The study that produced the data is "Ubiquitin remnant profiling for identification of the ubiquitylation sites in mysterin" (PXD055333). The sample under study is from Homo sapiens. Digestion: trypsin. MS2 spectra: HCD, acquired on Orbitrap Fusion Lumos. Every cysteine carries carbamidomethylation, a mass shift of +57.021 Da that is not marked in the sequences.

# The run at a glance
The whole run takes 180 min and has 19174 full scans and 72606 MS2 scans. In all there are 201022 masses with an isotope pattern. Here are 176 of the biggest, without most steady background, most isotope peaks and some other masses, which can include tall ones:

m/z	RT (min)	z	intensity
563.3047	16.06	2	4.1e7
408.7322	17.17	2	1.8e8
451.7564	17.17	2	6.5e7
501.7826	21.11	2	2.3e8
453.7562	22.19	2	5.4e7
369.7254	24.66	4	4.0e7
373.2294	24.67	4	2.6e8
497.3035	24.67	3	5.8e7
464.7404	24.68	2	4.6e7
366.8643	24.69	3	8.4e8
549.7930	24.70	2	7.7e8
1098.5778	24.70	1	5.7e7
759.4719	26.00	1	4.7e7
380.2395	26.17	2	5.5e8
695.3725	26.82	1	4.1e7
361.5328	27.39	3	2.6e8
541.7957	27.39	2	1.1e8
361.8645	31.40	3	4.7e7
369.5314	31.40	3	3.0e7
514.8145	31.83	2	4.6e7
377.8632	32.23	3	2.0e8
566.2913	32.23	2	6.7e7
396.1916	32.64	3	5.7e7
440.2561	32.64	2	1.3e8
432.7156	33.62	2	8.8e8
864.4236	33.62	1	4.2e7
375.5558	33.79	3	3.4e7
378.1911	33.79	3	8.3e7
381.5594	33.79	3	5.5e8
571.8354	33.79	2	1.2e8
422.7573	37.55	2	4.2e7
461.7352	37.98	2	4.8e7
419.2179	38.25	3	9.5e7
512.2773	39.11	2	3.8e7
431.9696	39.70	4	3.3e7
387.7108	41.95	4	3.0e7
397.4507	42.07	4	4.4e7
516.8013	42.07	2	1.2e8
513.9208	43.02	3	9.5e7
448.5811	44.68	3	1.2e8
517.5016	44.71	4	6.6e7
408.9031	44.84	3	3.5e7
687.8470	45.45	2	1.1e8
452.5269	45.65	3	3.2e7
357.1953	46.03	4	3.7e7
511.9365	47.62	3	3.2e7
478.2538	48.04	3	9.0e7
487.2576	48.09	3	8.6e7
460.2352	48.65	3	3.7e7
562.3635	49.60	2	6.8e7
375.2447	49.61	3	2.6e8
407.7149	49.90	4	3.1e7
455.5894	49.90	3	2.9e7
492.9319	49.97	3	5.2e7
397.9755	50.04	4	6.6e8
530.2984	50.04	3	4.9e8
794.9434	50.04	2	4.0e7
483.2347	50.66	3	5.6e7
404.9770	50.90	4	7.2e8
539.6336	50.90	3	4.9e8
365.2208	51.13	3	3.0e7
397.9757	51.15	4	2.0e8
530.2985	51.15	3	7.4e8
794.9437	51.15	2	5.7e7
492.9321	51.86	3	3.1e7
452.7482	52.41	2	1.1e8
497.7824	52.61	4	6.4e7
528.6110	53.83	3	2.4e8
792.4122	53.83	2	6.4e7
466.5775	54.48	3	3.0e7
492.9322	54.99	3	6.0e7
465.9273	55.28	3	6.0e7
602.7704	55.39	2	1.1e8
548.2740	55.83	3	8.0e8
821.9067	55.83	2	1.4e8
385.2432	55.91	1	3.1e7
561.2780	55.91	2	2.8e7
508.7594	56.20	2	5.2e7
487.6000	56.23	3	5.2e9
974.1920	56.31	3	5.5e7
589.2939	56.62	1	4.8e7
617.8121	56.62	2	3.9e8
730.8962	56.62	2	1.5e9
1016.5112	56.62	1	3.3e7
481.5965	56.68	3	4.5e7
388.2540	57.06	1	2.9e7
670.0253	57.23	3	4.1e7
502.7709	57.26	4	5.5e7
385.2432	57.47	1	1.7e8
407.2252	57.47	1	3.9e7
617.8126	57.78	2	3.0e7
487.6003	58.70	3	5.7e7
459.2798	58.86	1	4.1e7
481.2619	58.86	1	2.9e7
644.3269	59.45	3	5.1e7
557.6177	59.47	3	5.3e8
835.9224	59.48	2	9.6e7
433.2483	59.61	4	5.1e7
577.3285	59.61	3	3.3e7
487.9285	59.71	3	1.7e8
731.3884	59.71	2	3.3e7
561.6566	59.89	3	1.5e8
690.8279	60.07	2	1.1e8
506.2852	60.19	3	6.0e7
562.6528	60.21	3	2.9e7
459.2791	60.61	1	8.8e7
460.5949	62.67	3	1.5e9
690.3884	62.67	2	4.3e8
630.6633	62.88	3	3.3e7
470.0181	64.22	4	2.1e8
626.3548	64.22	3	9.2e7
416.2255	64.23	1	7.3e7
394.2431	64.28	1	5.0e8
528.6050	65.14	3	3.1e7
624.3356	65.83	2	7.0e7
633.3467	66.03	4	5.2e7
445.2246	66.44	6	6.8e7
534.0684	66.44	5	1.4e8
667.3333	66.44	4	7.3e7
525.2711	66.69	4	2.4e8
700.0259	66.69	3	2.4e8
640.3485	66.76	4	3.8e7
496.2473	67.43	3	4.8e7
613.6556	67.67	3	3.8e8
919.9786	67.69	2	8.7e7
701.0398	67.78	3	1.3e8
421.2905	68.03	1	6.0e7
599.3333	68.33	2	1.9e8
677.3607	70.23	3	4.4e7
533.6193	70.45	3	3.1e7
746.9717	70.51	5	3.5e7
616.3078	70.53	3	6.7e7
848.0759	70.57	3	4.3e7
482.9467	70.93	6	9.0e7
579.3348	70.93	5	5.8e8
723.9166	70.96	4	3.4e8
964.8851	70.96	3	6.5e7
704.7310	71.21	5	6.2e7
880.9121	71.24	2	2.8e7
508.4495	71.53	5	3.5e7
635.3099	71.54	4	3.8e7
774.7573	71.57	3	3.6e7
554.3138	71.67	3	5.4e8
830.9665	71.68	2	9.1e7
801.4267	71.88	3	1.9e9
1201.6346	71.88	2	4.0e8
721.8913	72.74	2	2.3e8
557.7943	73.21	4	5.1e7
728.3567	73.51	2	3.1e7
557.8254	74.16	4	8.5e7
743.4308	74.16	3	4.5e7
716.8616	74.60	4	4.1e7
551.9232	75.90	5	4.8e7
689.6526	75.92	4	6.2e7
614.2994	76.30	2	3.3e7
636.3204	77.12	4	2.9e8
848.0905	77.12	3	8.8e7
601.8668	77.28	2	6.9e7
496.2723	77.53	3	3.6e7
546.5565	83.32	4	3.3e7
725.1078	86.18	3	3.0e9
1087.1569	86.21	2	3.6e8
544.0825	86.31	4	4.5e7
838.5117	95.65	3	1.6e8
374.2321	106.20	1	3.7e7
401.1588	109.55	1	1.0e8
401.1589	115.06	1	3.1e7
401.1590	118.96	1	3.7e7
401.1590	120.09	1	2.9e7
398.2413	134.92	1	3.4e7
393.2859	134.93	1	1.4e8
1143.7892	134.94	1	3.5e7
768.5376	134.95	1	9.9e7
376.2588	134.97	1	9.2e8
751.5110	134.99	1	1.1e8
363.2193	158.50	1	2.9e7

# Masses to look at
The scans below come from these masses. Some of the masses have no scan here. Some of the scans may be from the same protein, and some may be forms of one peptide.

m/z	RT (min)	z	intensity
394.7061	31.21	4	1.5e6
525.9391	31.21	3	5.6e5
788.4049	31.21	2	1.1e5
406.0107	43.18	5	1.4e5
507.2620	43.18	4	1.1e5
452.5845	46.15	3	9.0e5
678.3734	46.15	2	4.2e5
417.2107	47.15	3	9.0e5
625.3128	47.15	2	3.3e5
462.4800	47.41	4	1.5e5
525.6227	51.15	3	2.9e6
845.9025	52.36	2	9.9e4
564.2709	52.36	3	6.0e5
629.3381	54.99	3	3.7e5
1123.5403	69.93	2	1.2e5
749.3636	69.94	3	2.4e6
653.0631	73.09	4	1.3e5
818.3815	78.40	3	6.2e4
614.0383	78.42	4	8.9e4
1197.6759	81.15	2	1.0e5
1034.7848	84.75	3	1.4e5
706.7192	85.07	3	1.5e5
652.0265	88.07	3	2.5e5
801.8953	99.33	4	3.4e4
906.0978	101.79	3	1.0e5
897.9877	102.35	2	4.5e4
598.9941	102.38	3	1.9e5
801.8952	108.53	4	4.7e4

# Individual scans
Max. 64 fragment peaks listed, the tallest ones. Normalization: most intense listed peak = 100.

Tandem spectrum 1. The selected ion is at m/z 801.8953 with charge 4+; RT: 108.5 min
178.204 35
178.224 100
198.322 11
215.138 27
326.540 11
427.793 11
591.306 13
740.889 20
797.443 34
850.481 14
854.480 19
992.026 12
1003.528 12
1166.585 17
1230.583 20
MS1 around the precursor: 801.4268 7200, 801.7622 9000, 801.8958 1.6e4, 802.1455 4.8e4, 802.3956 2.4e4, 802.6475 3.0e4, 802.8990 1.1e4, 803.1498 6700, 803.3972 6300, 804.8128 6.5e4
Fragment ions: 591.306 [y10 2+]; 740.889 [y13 2+ +SVL]; 797.443 [y14 2+ +L]; 992.026 [y17 2+ +M(+15.99)EI]; 215.138 [a2]
Top hit: EIASTLMESEMM(+15.99)EILSVLAK(+114.04)GDHSPVTR
Confidence in the match: speculative
Next best: EIASTLMESEM(+15.99)MEILSVLAK(+114.04)GDHSPVTR [speculative]; EIASTLM(+15.99)ESEMMEILSVLAK(+114.04)GDHSPVTR [speculative]

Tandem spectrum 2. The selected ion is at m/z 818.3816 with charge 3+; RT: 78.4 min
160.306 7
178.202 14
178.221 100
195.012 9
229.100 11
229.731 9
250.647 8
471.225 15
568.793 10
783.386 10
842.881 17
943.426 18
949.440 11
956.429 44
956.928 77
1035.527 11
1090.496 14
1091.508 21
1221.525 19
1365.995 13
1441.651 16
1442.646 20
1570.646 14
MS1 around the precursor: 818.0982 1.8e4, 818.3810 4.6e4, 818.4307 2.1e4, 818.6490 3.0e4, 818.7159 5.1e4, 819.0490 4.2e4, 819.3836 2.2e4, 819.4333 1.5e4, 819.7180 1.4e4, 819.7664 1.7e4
Fragment ions: 943.426 [y7]; 1090.496 [y8 +F]; 1221.525 [y9 +M]; 1441.651 [y11 +GY]; 1570.646 [y12 +E]; 956.429 [y15 2+ +PMI]; 471.225 [int. PMIE]; 956.928 [y15 2+ M+1]; 1442.646 [y11 M+1]
Top hit: EK(+114.04)AVPMIEGYMFEEHEMIR
Confidence in the match: good

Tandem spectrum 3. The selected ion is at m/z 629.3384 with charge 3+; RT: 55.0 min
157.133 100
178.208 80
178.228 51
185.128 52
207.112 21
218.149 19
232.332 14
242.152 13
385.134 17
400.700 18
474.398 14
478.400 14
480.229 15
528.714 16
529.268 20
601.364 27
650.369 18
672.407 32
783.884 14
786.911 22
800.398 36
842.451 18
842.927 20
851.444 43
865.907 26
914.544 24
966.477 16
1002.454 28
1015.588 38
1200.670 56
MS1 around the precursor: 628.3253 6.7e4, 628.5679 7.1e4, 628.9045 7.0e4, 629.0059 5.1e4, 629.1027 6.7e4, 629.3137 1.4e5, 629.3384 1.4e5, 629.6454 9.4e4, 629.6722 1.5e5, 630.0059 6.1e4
Fragment ions: 218.149 [y2 +AK]; 601.364 [y6]; 672.407 [y7 +A]; 914.544 [y8 +K(+114.04)]; 1015.588 [y9 +T]; 1200.670 [y11 +GQ]; 650.369 [y12 2+ +V]; 786.911 [y15 2+ +GTD]; 851.444 [y16 2+ +E]; 185.128 [b2 +AL]; 842.451 [y16-H2O 2+]; 842.927 [y16-NH3 2+]; 157.133 [a2]; 529.268 [int. GQTK(+114.04)]
Top hit: ALEGTDVGQTK(+114.04)AAQALAK
Confidence in the match: firm

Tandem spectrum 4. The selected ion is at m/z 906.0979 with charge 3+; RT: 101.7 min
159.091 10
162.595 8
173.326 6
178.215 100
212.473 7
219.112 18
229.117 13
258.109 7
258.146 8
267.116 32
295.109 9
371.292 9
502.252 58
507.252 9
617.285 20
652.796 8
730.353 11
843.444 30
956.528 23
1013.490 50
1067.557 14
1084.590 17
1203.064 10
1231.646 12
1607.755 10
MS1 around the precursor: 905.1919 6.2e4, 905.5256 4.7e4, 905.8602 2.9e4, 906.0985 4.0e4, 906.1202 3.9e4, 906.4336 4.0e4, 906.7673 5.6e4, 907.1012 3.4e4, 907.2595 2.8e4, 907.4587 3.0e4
Fragment ions: 502.252 [y4]; 617.285 [y5 +D]; 730.353 [y6 +L]; 843.444 [y7 +L]; 956.528 [y8 +I]; 1084.590 [y9 +Q]; 1231.646 [y10 +F]; 295.109 [b2 +YM]; 258.146 [y2-H2O]; 1067.557 [y9-NH3]; 1203.064 [y20-NH3 2+]; 267.116 [a2]; 229.117 [int. VE]; 258.109 [int. EQ]
Top hit: YMSSTDAK(+114.04)VEQMFQILLDPEEK
Confidence in the match: good

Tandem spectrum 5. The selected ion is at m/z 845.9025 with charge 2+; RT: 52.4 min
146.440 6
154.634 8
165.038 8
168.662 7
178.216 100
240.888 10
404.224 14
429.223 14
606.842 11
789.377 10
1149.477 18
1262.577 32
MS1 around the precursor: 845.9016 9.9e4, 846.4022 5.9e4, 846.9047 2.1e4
Fragment ions: 404.224 [y4]; 1149.477 [y10]; 1262.577 [y11 +L]; 429.223 [b2 +K(+114.04)W]
Top hit: K(+114.04)WLCNDQIDAGTR
Confidence in the match: good

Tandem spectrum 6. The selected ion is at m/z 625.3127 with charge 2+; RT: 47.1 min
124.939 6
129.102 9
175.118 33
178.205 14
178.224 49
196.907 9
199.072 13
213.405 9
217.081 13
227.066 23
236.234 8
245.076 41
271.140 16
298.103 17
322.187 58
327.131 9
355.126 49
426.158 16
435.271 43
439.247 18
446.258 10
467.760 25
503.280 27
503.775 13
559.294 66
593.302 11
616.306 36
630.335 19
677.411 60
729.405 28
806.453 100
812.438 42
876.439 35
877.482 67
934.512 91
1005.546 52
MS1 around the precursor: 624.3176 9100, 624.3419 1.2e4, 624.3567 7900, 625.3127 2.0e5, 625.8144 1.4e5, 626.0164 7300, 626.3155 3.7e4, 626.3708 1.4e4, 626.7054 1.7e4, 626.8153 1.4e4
Fragment ions: 175.118 [y1 +R]; 322.187 [y2 +F]; 435.271 [y3 +I]; 677.411 [y4 +K(+114.04)]; 806.453 [y5 +E]; 877.482 [y6 +A]; 439.247 [y6 2+]; 934.512 [y7 +G]; 467.760 [y7 2+]; 1005.546 [y8 +A]; 503.280 [y8 2+]; 245.076 [b2 +ED]; 227.066 [b2-H2O]; 298.103 [b3-H2O]; 355.126 [b4-H2O]; 426.158 [b5-H2O]; 217.081 [a2]; 616.306 [parent-H2O 2+]
Top hit: EDAGAEK(+114.04)IFR
Confidence in the match: firm

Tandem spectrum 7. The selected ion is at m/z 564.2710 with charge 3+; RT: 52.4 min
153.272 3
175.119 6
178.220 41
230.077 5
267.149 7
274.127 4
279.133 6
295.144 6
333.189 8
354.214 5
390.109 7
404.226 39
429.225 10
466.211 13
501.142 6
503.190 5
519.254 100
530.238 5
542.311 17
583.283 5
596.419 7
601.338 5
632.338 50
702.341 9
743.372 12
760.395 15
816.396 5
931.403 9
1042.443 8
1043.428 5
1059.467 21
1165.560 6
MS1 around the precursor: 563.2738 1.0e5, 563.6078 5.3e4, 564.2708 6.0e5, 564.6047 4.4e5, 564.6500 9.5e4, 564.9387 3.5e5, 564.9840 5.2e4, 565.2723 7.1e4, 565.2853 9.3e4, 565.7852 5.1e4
Fragment ions: 175.119 [y1 +R]; 333.189 [y3 +GT]; 404.226 [y4 +A]; 519.254 [y5 +D]; 632.338 [y6 +I]; 760.395 [y7 +Q]; 429.225 [b2 +K(+114.04)W]; 542.311 [b3 +L]; 702.341 [b4 +C]; 931.403 [b6 +ND]; 466.211 [b6 2+]; 1059.467 [b7 +Q]; 530.238 [b7 2+]; 743.372 [y7-NH3]; 1042.443 [b7-NH3]; 230.077 [int. ND]; 390.109 [int. CND]; 503.190 [int. LCND]
Top hit: K(+114.04)WLCNDQIDAGTR
Confidence in the match: firm

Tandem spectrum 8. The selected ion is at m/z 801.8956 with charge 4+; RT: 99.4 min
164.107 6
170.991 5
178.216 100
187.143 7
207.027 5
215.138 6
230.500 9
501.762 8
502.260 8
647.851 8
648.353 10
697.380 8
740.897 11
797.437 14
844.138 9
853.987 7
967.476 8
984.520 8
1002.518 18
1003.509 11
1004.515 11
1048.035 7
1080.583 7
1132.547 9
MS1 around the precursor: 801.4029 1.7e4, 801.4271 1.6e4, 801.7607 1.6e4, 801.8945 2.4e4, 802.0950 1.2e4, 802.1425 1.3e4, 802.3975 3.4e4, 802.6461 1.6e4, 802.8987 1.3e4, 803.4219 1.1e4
Fragment ions: 647.851 [y11 2+]; 697.380 [y12 2+ +V]; 740.897 [y13 2+ +S]; 797.437 [y14 2+ +L]; 853.987 [y15 2+ +I]; 502.260 [b5]; 215.138 [a2]; 648.353 [y11 2+ M+1]
Top hit: EIASTLMESEM(+15.99)MEILSVLAK(+114.04)GDHSPVTR
Confidence in the match: speculative
Next best: EIASTLM(+15.99)ESEMMEILSVLAK(+114.04)GDHSPVTR [speculative]; EIASTLMESEMM(+15.99)EILSVLAK(+114.04)GDHSPVTR [speculative]

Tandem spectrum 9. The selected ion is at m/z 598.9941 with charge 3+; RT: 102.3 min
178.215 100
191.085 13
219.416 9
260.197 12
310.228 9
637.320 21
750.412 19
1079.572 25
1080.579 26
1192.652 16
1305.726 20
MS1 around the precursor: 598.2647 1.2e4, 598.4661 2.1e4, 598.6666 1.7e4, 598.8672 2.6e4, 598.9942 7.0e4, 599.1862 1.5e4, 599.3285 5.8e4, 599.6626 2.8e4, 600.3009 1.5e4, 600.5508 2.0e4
Fragment ions: 260.197 [y2 +LK]; 637.320 [y5 +FDD]; 1079.572 [y8 +SK(+114.04)L]; 1192.652 [y9 +L]; 1305.726 [b11]; 191.085 [a2]; 1080.579 [y8 M+1]
Top hit: MSASILLSK(+114.04)LFDDLK
Confidence in the match: good

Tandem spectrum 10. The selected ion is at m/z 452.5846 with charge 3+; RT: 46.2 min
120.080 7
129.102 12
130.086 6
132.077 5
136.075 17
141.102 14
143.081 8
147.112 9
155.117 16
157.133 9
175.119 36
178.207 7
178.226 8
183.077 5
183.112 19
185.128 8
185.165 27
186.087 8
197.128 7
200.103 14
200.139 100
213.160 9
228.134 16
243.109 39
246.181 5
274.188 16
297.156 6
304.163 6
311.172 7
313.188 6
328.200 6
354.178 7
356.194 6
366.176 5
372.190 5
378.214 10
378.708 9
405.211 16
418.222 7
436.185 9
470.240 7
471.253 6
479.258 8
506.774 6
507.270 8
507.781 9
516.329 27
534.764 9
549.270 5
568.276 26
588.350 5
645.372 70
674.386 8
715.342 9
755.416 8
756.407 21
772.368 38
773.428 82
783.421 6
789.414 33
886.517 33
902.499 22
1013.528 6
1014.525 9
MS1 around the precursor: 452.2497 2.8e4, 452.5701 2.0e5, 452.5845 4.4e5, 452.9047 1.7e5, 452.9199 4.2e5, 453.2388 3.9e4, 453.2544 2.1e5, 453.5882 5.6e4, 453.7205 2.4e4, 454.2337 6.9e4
Fragment ions: 175.119 [y1 +R]; 274.188 [y2 +V]; 516.329 [y3 +K(+114.04)]; 645.372 [y4 +E]; 773.428 [y5 +Q]; 886.517 [y6 +I]; 507.781 [y7 2+ +Q]; 228.134 [b2 +NI]; 470.240 [b5 +GGQ]; 755.416 [y5-H2O]; 756.407 [y5-NH3]; 378.214 [y5-H2O 2+]; 378.708 [y5-NH3 2+]; 200.139 [a2]; 186.087 [int. GQ]; 243.109 [int. GGQ]; 354.178 [int. EK(+114.04)-H2O]; 356.194 [int. IGGQ]; 372.190 [int. EK(+114.04)]
Top hit: NIGGQIQEK(+114.04)VR
Confidence in the match: firm

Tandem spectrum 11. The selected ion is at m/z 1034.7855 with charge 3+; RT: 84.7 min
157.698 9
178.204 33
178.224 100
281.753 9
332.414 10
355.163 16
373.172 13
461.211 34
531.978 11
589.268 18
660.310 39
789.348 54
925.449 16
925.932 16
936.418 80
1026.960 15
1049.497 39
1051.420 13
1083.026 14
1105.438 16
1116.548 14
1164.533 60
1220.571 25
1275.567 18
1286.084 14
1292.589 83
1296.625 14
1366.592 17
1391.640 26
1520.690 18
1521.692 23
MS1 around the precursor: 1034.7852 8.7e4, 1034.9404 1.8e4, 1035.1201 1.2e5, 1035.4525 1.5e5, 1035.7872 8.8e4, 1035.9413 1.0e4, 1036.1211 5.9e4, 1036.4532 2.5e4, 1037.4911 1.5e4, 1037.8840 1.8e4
Fragment ions: 461.211 [y4]; 589.268 [y5 +Q]; 660.310 [y6 +A]; 789.348 [y7 +E]; 936.418 [y8 +F]; 1049.497 [y9 +L]; 1164.533 [y10 +D]; 1292.589 [y11 +Q]; 1391.640 [y12 +V]; 1520.690 [y13 +E]; 925.449 [y15 2+ +SK(+114.04)]; 1083.026 [y18 2+ +LAM]; 373.172 [b4]; 1051.420 [b9]; 1275.567 [y11-NH3]; 355.163 [b4-H2O]; 1521.692 [y13 M+1]
Top hit: AATECMCNLAMSK(+114.04)EVQDLFEAQGNDR
Confidence in the match: firm

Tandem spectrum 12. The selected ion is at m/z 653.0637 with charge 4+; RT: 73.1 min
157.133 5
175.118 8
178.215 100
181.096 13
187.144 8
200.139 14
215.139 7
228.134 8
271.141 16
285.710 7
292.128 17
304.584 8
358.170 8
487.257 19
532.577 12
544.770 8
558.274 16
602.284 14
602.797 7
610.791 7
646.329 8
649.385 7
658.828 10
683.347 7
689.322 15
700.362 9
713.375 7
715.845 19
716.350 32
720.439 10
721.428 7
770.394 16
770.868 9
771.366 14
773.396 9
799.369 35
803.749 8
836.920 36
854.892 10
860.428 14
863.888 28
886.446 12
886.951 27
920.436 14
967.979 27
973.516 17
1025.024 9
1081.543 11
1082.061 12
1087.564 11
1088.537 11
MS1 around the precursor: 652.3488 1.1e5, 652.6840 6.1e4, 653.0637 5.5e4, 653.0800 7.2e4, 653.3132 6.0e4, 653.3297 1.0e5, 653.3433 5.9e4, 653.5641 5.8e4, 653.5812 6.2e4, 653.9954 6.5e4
Fragment ions: 175.118 [y1 +R]; 689.322 [y10 2+]; 770.868 [y11 2+ +Y]; 799.369 [y12 2+ +G]; 863.888 [y13 2+ +E]; 920.436 [y14 2+ +I]; 770.394 [b6]; 854.892 [y13-H2O 2+]; 771.366 [y11 2+ M+1]
Top hit: EK(+114.04)AVPMIEGYMFEEHEMIRR
Confidence in the match: good

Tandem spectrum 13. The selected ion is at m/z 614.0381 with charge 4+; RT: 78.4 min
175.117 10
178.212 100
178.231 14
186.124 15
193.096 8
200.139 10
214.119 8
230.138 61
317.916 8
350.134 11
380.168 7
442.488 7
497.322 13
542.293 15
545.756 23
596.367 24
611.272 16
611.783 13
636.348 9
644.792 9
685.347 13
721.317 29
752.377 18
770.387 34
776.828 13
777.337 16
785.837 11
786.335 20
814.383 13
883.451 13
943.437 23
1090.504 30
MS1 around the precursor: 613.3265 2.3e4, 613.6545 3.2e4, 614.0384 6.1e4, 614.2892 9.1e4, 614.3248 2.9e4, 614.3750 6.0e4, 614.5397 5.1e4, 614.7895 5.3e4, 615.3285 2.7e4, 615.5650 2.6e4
Relative to scan 12, the neutral mass is about 156.10 Da lighter. Shared peaks include scan 12's b6 and y1. Shifted by that mass, divided by the ion's charge: scan 12's y10 2+ to 611.272 (y9 2+ here), y12 2+ to 721.317 (y11 2+ here), y13 2+ to 785.837 (y12 2+ here).
Fragment ions: 175.117 [y1 +R]; 685.347 [y5]; 814.383 [y6 +E]; 943.437 [y7 +E]; 1090.504 [y8 +F]; 545.756 [y8 2+]; 611.272 [y9 2+ +M]; 721.317 [y11 2+ +GY]; 785.837 [y12 2+ +E]; 542.293 [b4]; 770.387 [b6 +PM]; 776.828 [y12-H2O 2+]; 777.337 [y12-NH3 2+]; 752.377 [b6-H2O]; 350.134 [int. EGY]; 786.335 [y12 2+ M+1]
Top hit: EK(+114.04)AVPMIEGYMFEEHEMIR
Confidence in the match: firm

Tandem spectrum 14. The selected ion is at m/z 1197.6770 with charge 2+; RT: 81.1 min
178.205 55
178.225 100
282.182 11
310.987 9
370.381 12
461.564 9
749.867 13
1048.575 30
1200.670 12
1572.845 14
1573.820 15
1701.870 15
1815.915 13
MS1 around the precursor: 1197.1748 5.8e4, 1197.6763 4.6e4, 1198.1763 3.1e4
Fragment ions: 1200.670 [y11]; 1572.845 [y15]; 1701.870 [y16 +E]; 1048.575 [y20 2+]; 282.182 [int. PLA]
Top hit: ALIPLALEGTDVGQTK(+114.04)AAQALAK picked at isotope +1
Confidence in the match: tentative
Next best: ALIPLALEGTDVGQTKAAQALAK(+114.04) picked at isotope +1 [speculative]

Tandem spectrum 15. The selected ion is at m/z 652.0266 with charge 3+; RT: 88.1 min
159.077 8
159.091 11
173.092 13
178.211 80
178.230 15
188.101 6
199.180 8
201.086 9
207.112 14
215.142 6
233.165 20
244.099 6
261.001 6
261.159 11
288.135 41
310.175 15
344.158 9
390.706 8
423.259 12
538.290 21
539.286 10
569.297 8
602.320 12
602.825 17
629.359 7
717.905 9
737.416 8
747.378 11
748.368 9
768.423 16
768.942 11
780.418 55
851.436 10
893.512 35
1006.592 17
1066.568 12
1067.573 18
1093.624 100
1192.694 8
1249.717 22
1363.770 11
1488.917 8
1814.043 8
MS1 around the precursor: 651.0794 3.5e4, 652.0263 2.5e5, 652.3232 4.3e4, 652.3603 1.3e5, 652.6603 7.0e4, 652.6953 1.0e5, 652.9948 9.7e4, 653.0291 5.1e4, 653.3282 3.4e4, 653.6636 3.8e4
Fragment ions: 310.175 [y2 +YK]; 423.259 [y3 +L]; 538.290 [y4 +D]; 780.418 [y5 +K(+114.04)]; 893.512 [y6 +L]; 1006.592 [y7 +L]; 1093.624 [y8 +S]; 1192.694 [y9 +V]; 1249.717 [y10 +G]; 1363.770 [y11 +N]; 717.905 [y12 2+ +A]; 768.423 [y13 2+ +T]; 159.077 [b2 +AS]; 288.135 [b3-H2O]; 173.092 [int. TA]; 233.165 [int. FI-CO]; 261.159 [int. FI]; 344.158 [int. TANG]
Top hit: ASFITANGVSLLK(+114.04)DLYK
Confidence in the match: firm

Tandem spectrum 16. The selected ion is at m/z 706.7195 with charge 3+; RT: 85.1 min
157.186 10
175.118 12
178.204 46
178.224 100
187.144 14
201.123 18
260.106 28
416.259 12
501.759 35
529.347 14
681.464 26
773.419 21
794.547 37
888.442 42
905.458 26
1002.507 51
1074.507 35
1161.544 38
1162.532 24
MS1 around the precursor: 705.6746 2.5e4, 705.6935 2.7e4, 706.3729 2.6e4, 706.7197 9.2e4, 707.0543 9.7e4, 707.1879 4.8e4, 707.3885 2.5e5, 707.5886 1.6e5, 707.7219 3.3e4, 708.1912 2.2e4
Fragment ions: 175.118 [y1 +R]; 416.259 [y3 +LQ]; 529.347 [y4 +L]; 773.419 [y6 +DE]; 888.442 [y7 +D]; 1074.507 [y9 +GE]; 1161.544 [y10 +S]; 681.464 [b5]; 794.547 [b6 +L]
Top hit: LK(+114.04)LLVLYSGEDDELLQR
Confidence in the match: firm

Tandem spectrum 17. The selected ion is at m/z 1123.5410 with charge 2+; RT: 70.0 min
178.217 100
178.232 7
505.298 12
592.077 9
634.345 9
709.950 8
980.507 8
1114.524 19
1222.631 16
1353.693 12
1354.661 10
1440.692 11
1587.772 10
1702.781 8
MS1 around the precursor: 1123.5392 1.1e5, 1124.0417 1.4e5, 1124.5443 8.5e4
Fragment ions: 505.298 [y5]; 634.345 [y6 +E]; 980.507 [y9 +QFA]; 1222.631 [y10 +K(+114.04)]; 1353.693 [y11 +M]; 1440.692 [y12 +S]; 1587.772 [y13 +F]; 1702.781 [y14 +D]; 1114.524 [parent-H2O 2+]
Top hit: LGSAGGTDFSMK(+114.04)QFAEGSTLK
Confidence in the match: good

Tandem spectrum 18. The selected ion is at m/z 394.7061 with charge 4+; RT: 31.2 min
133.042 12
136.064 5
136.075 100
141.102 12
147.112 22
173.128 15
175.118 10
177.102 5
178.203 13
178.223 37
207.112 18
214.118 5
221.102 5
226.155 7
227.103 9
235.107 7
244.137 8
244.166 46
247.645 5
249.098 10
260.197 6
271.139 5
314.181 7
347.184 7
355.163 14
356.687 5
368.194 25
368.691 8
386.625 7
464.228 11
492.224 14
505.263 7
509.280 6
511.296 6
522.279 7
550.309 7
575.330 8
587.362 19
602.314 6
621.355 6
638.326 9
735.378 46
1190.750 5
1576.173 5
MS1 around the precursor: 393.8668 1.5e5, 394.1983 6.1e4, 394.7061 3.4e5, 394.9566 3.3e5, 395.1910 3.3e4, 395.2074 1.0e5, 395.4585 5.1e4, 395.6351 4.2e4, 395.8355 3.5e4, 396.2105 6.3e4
Fragment ions: 147.112 [y1 +K]; 244.166 [y2 +P]; 509.280 [y4 +QH]; 638.326 [y5 +E]; 735.378 [y6 +P]; 368.194 [y6 2+]; 235.107 [b2 +YA]; 226.155 [y2-H2O]; 207.112 [a2]; 227.103 [int. PE]; 314.181 [int. AK(+114.04)]; 355.163 [int. PEQ]; 492.224 [int. PEQH]; 136.075 [immonium Y]
Top hit: YAK(+114.04)QHVPEQHPK
Confidence in the match: firm

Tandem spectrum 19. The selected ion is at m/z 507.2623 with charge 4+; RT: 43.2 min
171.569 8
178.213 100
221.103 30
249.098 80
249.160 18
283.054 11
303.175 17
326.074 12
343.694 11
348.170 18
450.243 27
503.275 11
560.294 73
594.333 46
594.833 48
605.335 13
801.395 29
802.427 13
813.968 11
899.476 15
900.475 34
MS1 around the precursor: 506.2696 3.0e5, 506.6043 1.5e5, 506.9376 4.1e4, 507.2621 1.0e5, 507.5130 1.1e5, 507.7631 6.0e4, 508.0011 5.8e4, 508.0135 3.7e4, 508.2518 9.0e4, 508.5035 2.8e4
Fragment ions: 605.335 [y5]; 303.175 [y5 2+]; 594.333 [y9 2+]; 560.294 [y13 3+]; 249.098 [b2 +(-17.03)-QH]; 348.170 [b3 +V]; 221.103 [a2]; 594.833 [y9 2+ M+1]
Top hit: (-17.03)-QHVPEQHPK(+114.04)DKPSFVR
Confidence in the match: tentative
Next best: (-17.03)-QHVPEQHPKDK(+114.04)PSFVR [speculative]

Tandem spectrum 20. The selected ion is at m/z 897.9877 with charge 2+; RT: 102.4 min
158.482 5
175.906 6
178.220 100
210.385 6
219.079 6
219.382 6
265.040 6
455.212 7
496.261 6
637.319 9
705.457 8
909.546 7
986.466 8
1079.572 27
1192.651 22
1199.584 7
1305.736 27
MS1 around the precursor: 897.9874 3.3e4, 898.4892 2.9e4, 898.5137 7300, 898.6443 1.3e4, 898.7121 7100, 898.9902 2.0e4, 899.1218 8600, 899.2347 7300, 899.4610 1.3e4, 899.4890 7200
Same neutral mass as scan 9, at another charge and at about the same time. Shared peaks include that scan's b11, y5, y8 and y9.
Fragment ions: 637.319 [y5]; 1079.572 [y8 +SK(+114.04)L]; 1192.651 [y9 +L]; 219.079 [b2 +MS]; 1305.736 [b11]
Top hit: MSASILLSK(+114.04)LFDDLK
Confidence in the match: good

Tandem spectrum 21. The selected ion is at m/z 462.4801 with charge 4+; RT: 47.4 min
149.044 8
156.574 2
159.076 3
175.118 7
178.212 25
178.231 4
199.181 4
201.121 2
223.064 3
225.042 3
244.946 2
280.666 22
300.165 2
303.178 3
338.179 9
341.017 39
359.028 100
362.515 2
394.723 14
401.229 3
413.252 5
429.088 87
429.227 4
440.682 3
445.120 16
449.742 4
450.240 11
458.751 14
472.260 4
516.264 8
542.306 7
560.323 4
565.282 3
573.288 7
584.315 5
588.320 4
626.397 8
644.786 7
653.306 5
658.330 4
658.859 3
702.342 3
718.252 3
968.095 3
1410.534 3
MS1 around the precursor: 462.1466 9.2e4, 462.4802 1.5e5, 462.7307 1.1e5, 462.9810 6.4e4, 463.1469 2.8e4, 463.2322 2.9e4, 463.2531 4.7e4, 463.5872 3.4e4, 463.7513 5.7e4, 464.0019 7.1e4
Relative to scan 7, this peptide measures about 156.10 Da heavier. The peaks in common include that scan's b2, b3, b4 and y1. Moved by the same mass: that scan's y4 to 560.323 (y5 here).
Fragment ions: 175.118 [y1 +R]; 560.323 [y5]; 280.666 [y5 2+]; 338.179 [y6 2+ +D]; 394.723 [y7 2+ +I]; 458.751 [y8 2+ +Q]; 516.264 [y9 2+ +D]; 573.288 [y10 2+ +N]; 653.306 [y11 2+ +C]; 429.227 [b2 +K(+114.04)W]; 542.306 [b3 +L]; 702.342 [b4 +C]; 472.260 [y4-NH3]; 658.330 [y6-NH3]; 449.742 [y8-H2O 2+]; 450.240 [y8-NH3 2+]; 644.786 [y11-NH3 2+]; 401.229 [a2]
Top hit: K(+114.04)WLCNDQIDAGTRR
Confidence in the match: firm

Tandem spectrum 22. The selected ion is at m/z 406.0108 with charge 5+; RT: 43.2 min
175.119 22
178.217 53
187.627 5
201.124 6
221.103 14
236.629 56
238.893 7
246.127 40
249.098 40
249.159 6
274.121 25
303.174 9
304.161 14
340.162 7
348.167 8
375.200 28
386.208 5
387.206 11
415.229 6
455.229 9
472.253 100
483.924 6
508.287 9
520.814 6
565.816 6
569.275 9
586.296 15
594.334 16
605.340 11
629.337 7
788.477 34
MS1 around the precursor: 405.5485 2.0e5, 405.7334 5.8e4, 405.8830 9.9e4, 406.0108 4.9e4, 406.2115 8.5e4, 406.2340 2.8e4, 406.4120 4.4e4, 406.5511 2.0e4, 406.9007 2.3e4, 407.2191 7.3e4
Fragment ions: 175.119 [y1 +R]; 508.287 [y4 +SFV]; 605.340 [y5 +P]; 303.174 [y5 2+]; 594.334 [y9 2+]; 249.098 [b2 +(-17.03)-QH]; 348.167 [b3 +V]; 221.103 [a2]
Top hit: (-17.03)-QHVPEQHPK(+114.04)DKPSFVR
Confidence in the match: tentative
Next best: (-17.03)-QHVPEQHPKDK(+114.04)PSFVR [speculative]

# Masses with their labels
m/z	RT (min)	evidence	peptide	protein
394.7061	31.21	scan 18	YAK(+114.04)QHVPEQHPK	UNC45A
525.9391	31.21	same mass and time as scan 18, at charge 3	YAK(+114.04)QHVPEQHPK	UNC45A
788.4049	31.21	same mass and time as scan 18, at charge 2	YAK(+114.04)QHVPEQHPK	UNC45A
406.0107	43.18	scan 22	(-17.03)-QHVPEQHPK(+114.04)DKPSFVR (site uncertain)	UNC45A
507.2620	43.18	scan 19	(-17.03)-QHVPEQHPK(+114.04)DKPSFVR (site uncertain)	UNC45A
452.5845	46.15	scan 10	NIGGQIQEK(+114.04)VR	UNC45A
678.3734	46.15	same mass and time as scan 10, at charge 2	NIGGQIQEK(+114.04)VR	UNC45A
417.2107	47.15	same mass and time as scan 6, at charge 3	EDAGAEK(+114.04)IFR	UNC45A
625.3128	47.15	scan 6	EDAGAEK(+114.04)IFR	UNC45A
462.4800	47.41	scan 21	K(+114.04)WLCNDQIDAGTRR	UNC45A
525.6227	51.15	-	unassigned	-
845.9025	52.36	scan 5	K(+114.04)WLCNDQIDAGTR	UNC45A
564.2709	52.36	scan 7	K(+114.04)WLCNDQIDAGTR	UNC45A
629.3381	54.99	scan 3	ALEGTDVGQTK(+114.04)AAQALAK	UNC45A
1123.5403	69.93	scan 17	LGSAGGTDFSMK(+114.04)QFAEGSTLK	UNC45A
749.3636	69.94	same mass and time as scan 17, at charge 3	LGSAGGTDFSMK(+114.04)QFAEGSTLK	UNC45A
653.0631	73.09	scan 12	EK(+114.04)AVPMIEGYMFEEHEMIRR	UNC45A
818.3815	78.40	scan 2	EK(+114.04)AVPMIEGYMFEEHEMIR	UNC45A
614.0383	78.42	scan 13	EK(+114.04)AVPMIEGYMFEEHEMIR	UNC45A
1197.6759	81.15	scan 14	ALIPLALEGTDVGQTK(+114.04)AAQALAK picked at isotope +1 (uncertain)	UNC45A, if the peptide is right
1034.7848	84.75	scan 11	AATECMCNLAMSK(+114.04)EVQDLFEAQGNDR	UNC45A
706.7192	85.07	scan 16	LK(+114.04)LLVLYSGEDDELLQR	UNC45A
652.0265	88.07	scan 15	ASFITANGVSLLK(+114.04)DLYK	UNC45A
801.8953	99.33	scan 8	EIASTLMESEM(+15.99)MEILSVLAK(+114.04)GDHSPVTR (only a guess)	UNC45A, if the peptide is right
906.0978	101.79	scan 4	YMSSTDAK(+114.04)VEQMFQILLDPEEK	UNC45A
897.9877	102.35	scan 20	MSASILLSK(+114.04)LFDDLK	UNC45A
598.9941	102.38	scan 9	MSASILLSK(+114.04)LFDDLK	UNC45A
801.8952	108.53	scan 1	EIASTLMESEMM(+15.99)EILSVLAK(+114.04)GDHSPVTR (only a guess)	UNC45A, if the peptide is right

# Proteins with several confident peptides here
- Scans 2, 3, 4, 5, 6, 7, 9, 10, 11, 12, 13, 15, 16, 17, 18, 19, 20, 21 and 22: 15 peptides of Protein unc-45 homolog A (UNC45A, Q9H3U1). These scans cover residues 134-166, 184-193, 369-383, 471-487, 505-525, 532-545, 615-633, 697-714 and 774-836 of its 944 residues. Scans 1, 8 and 14 may belong here too.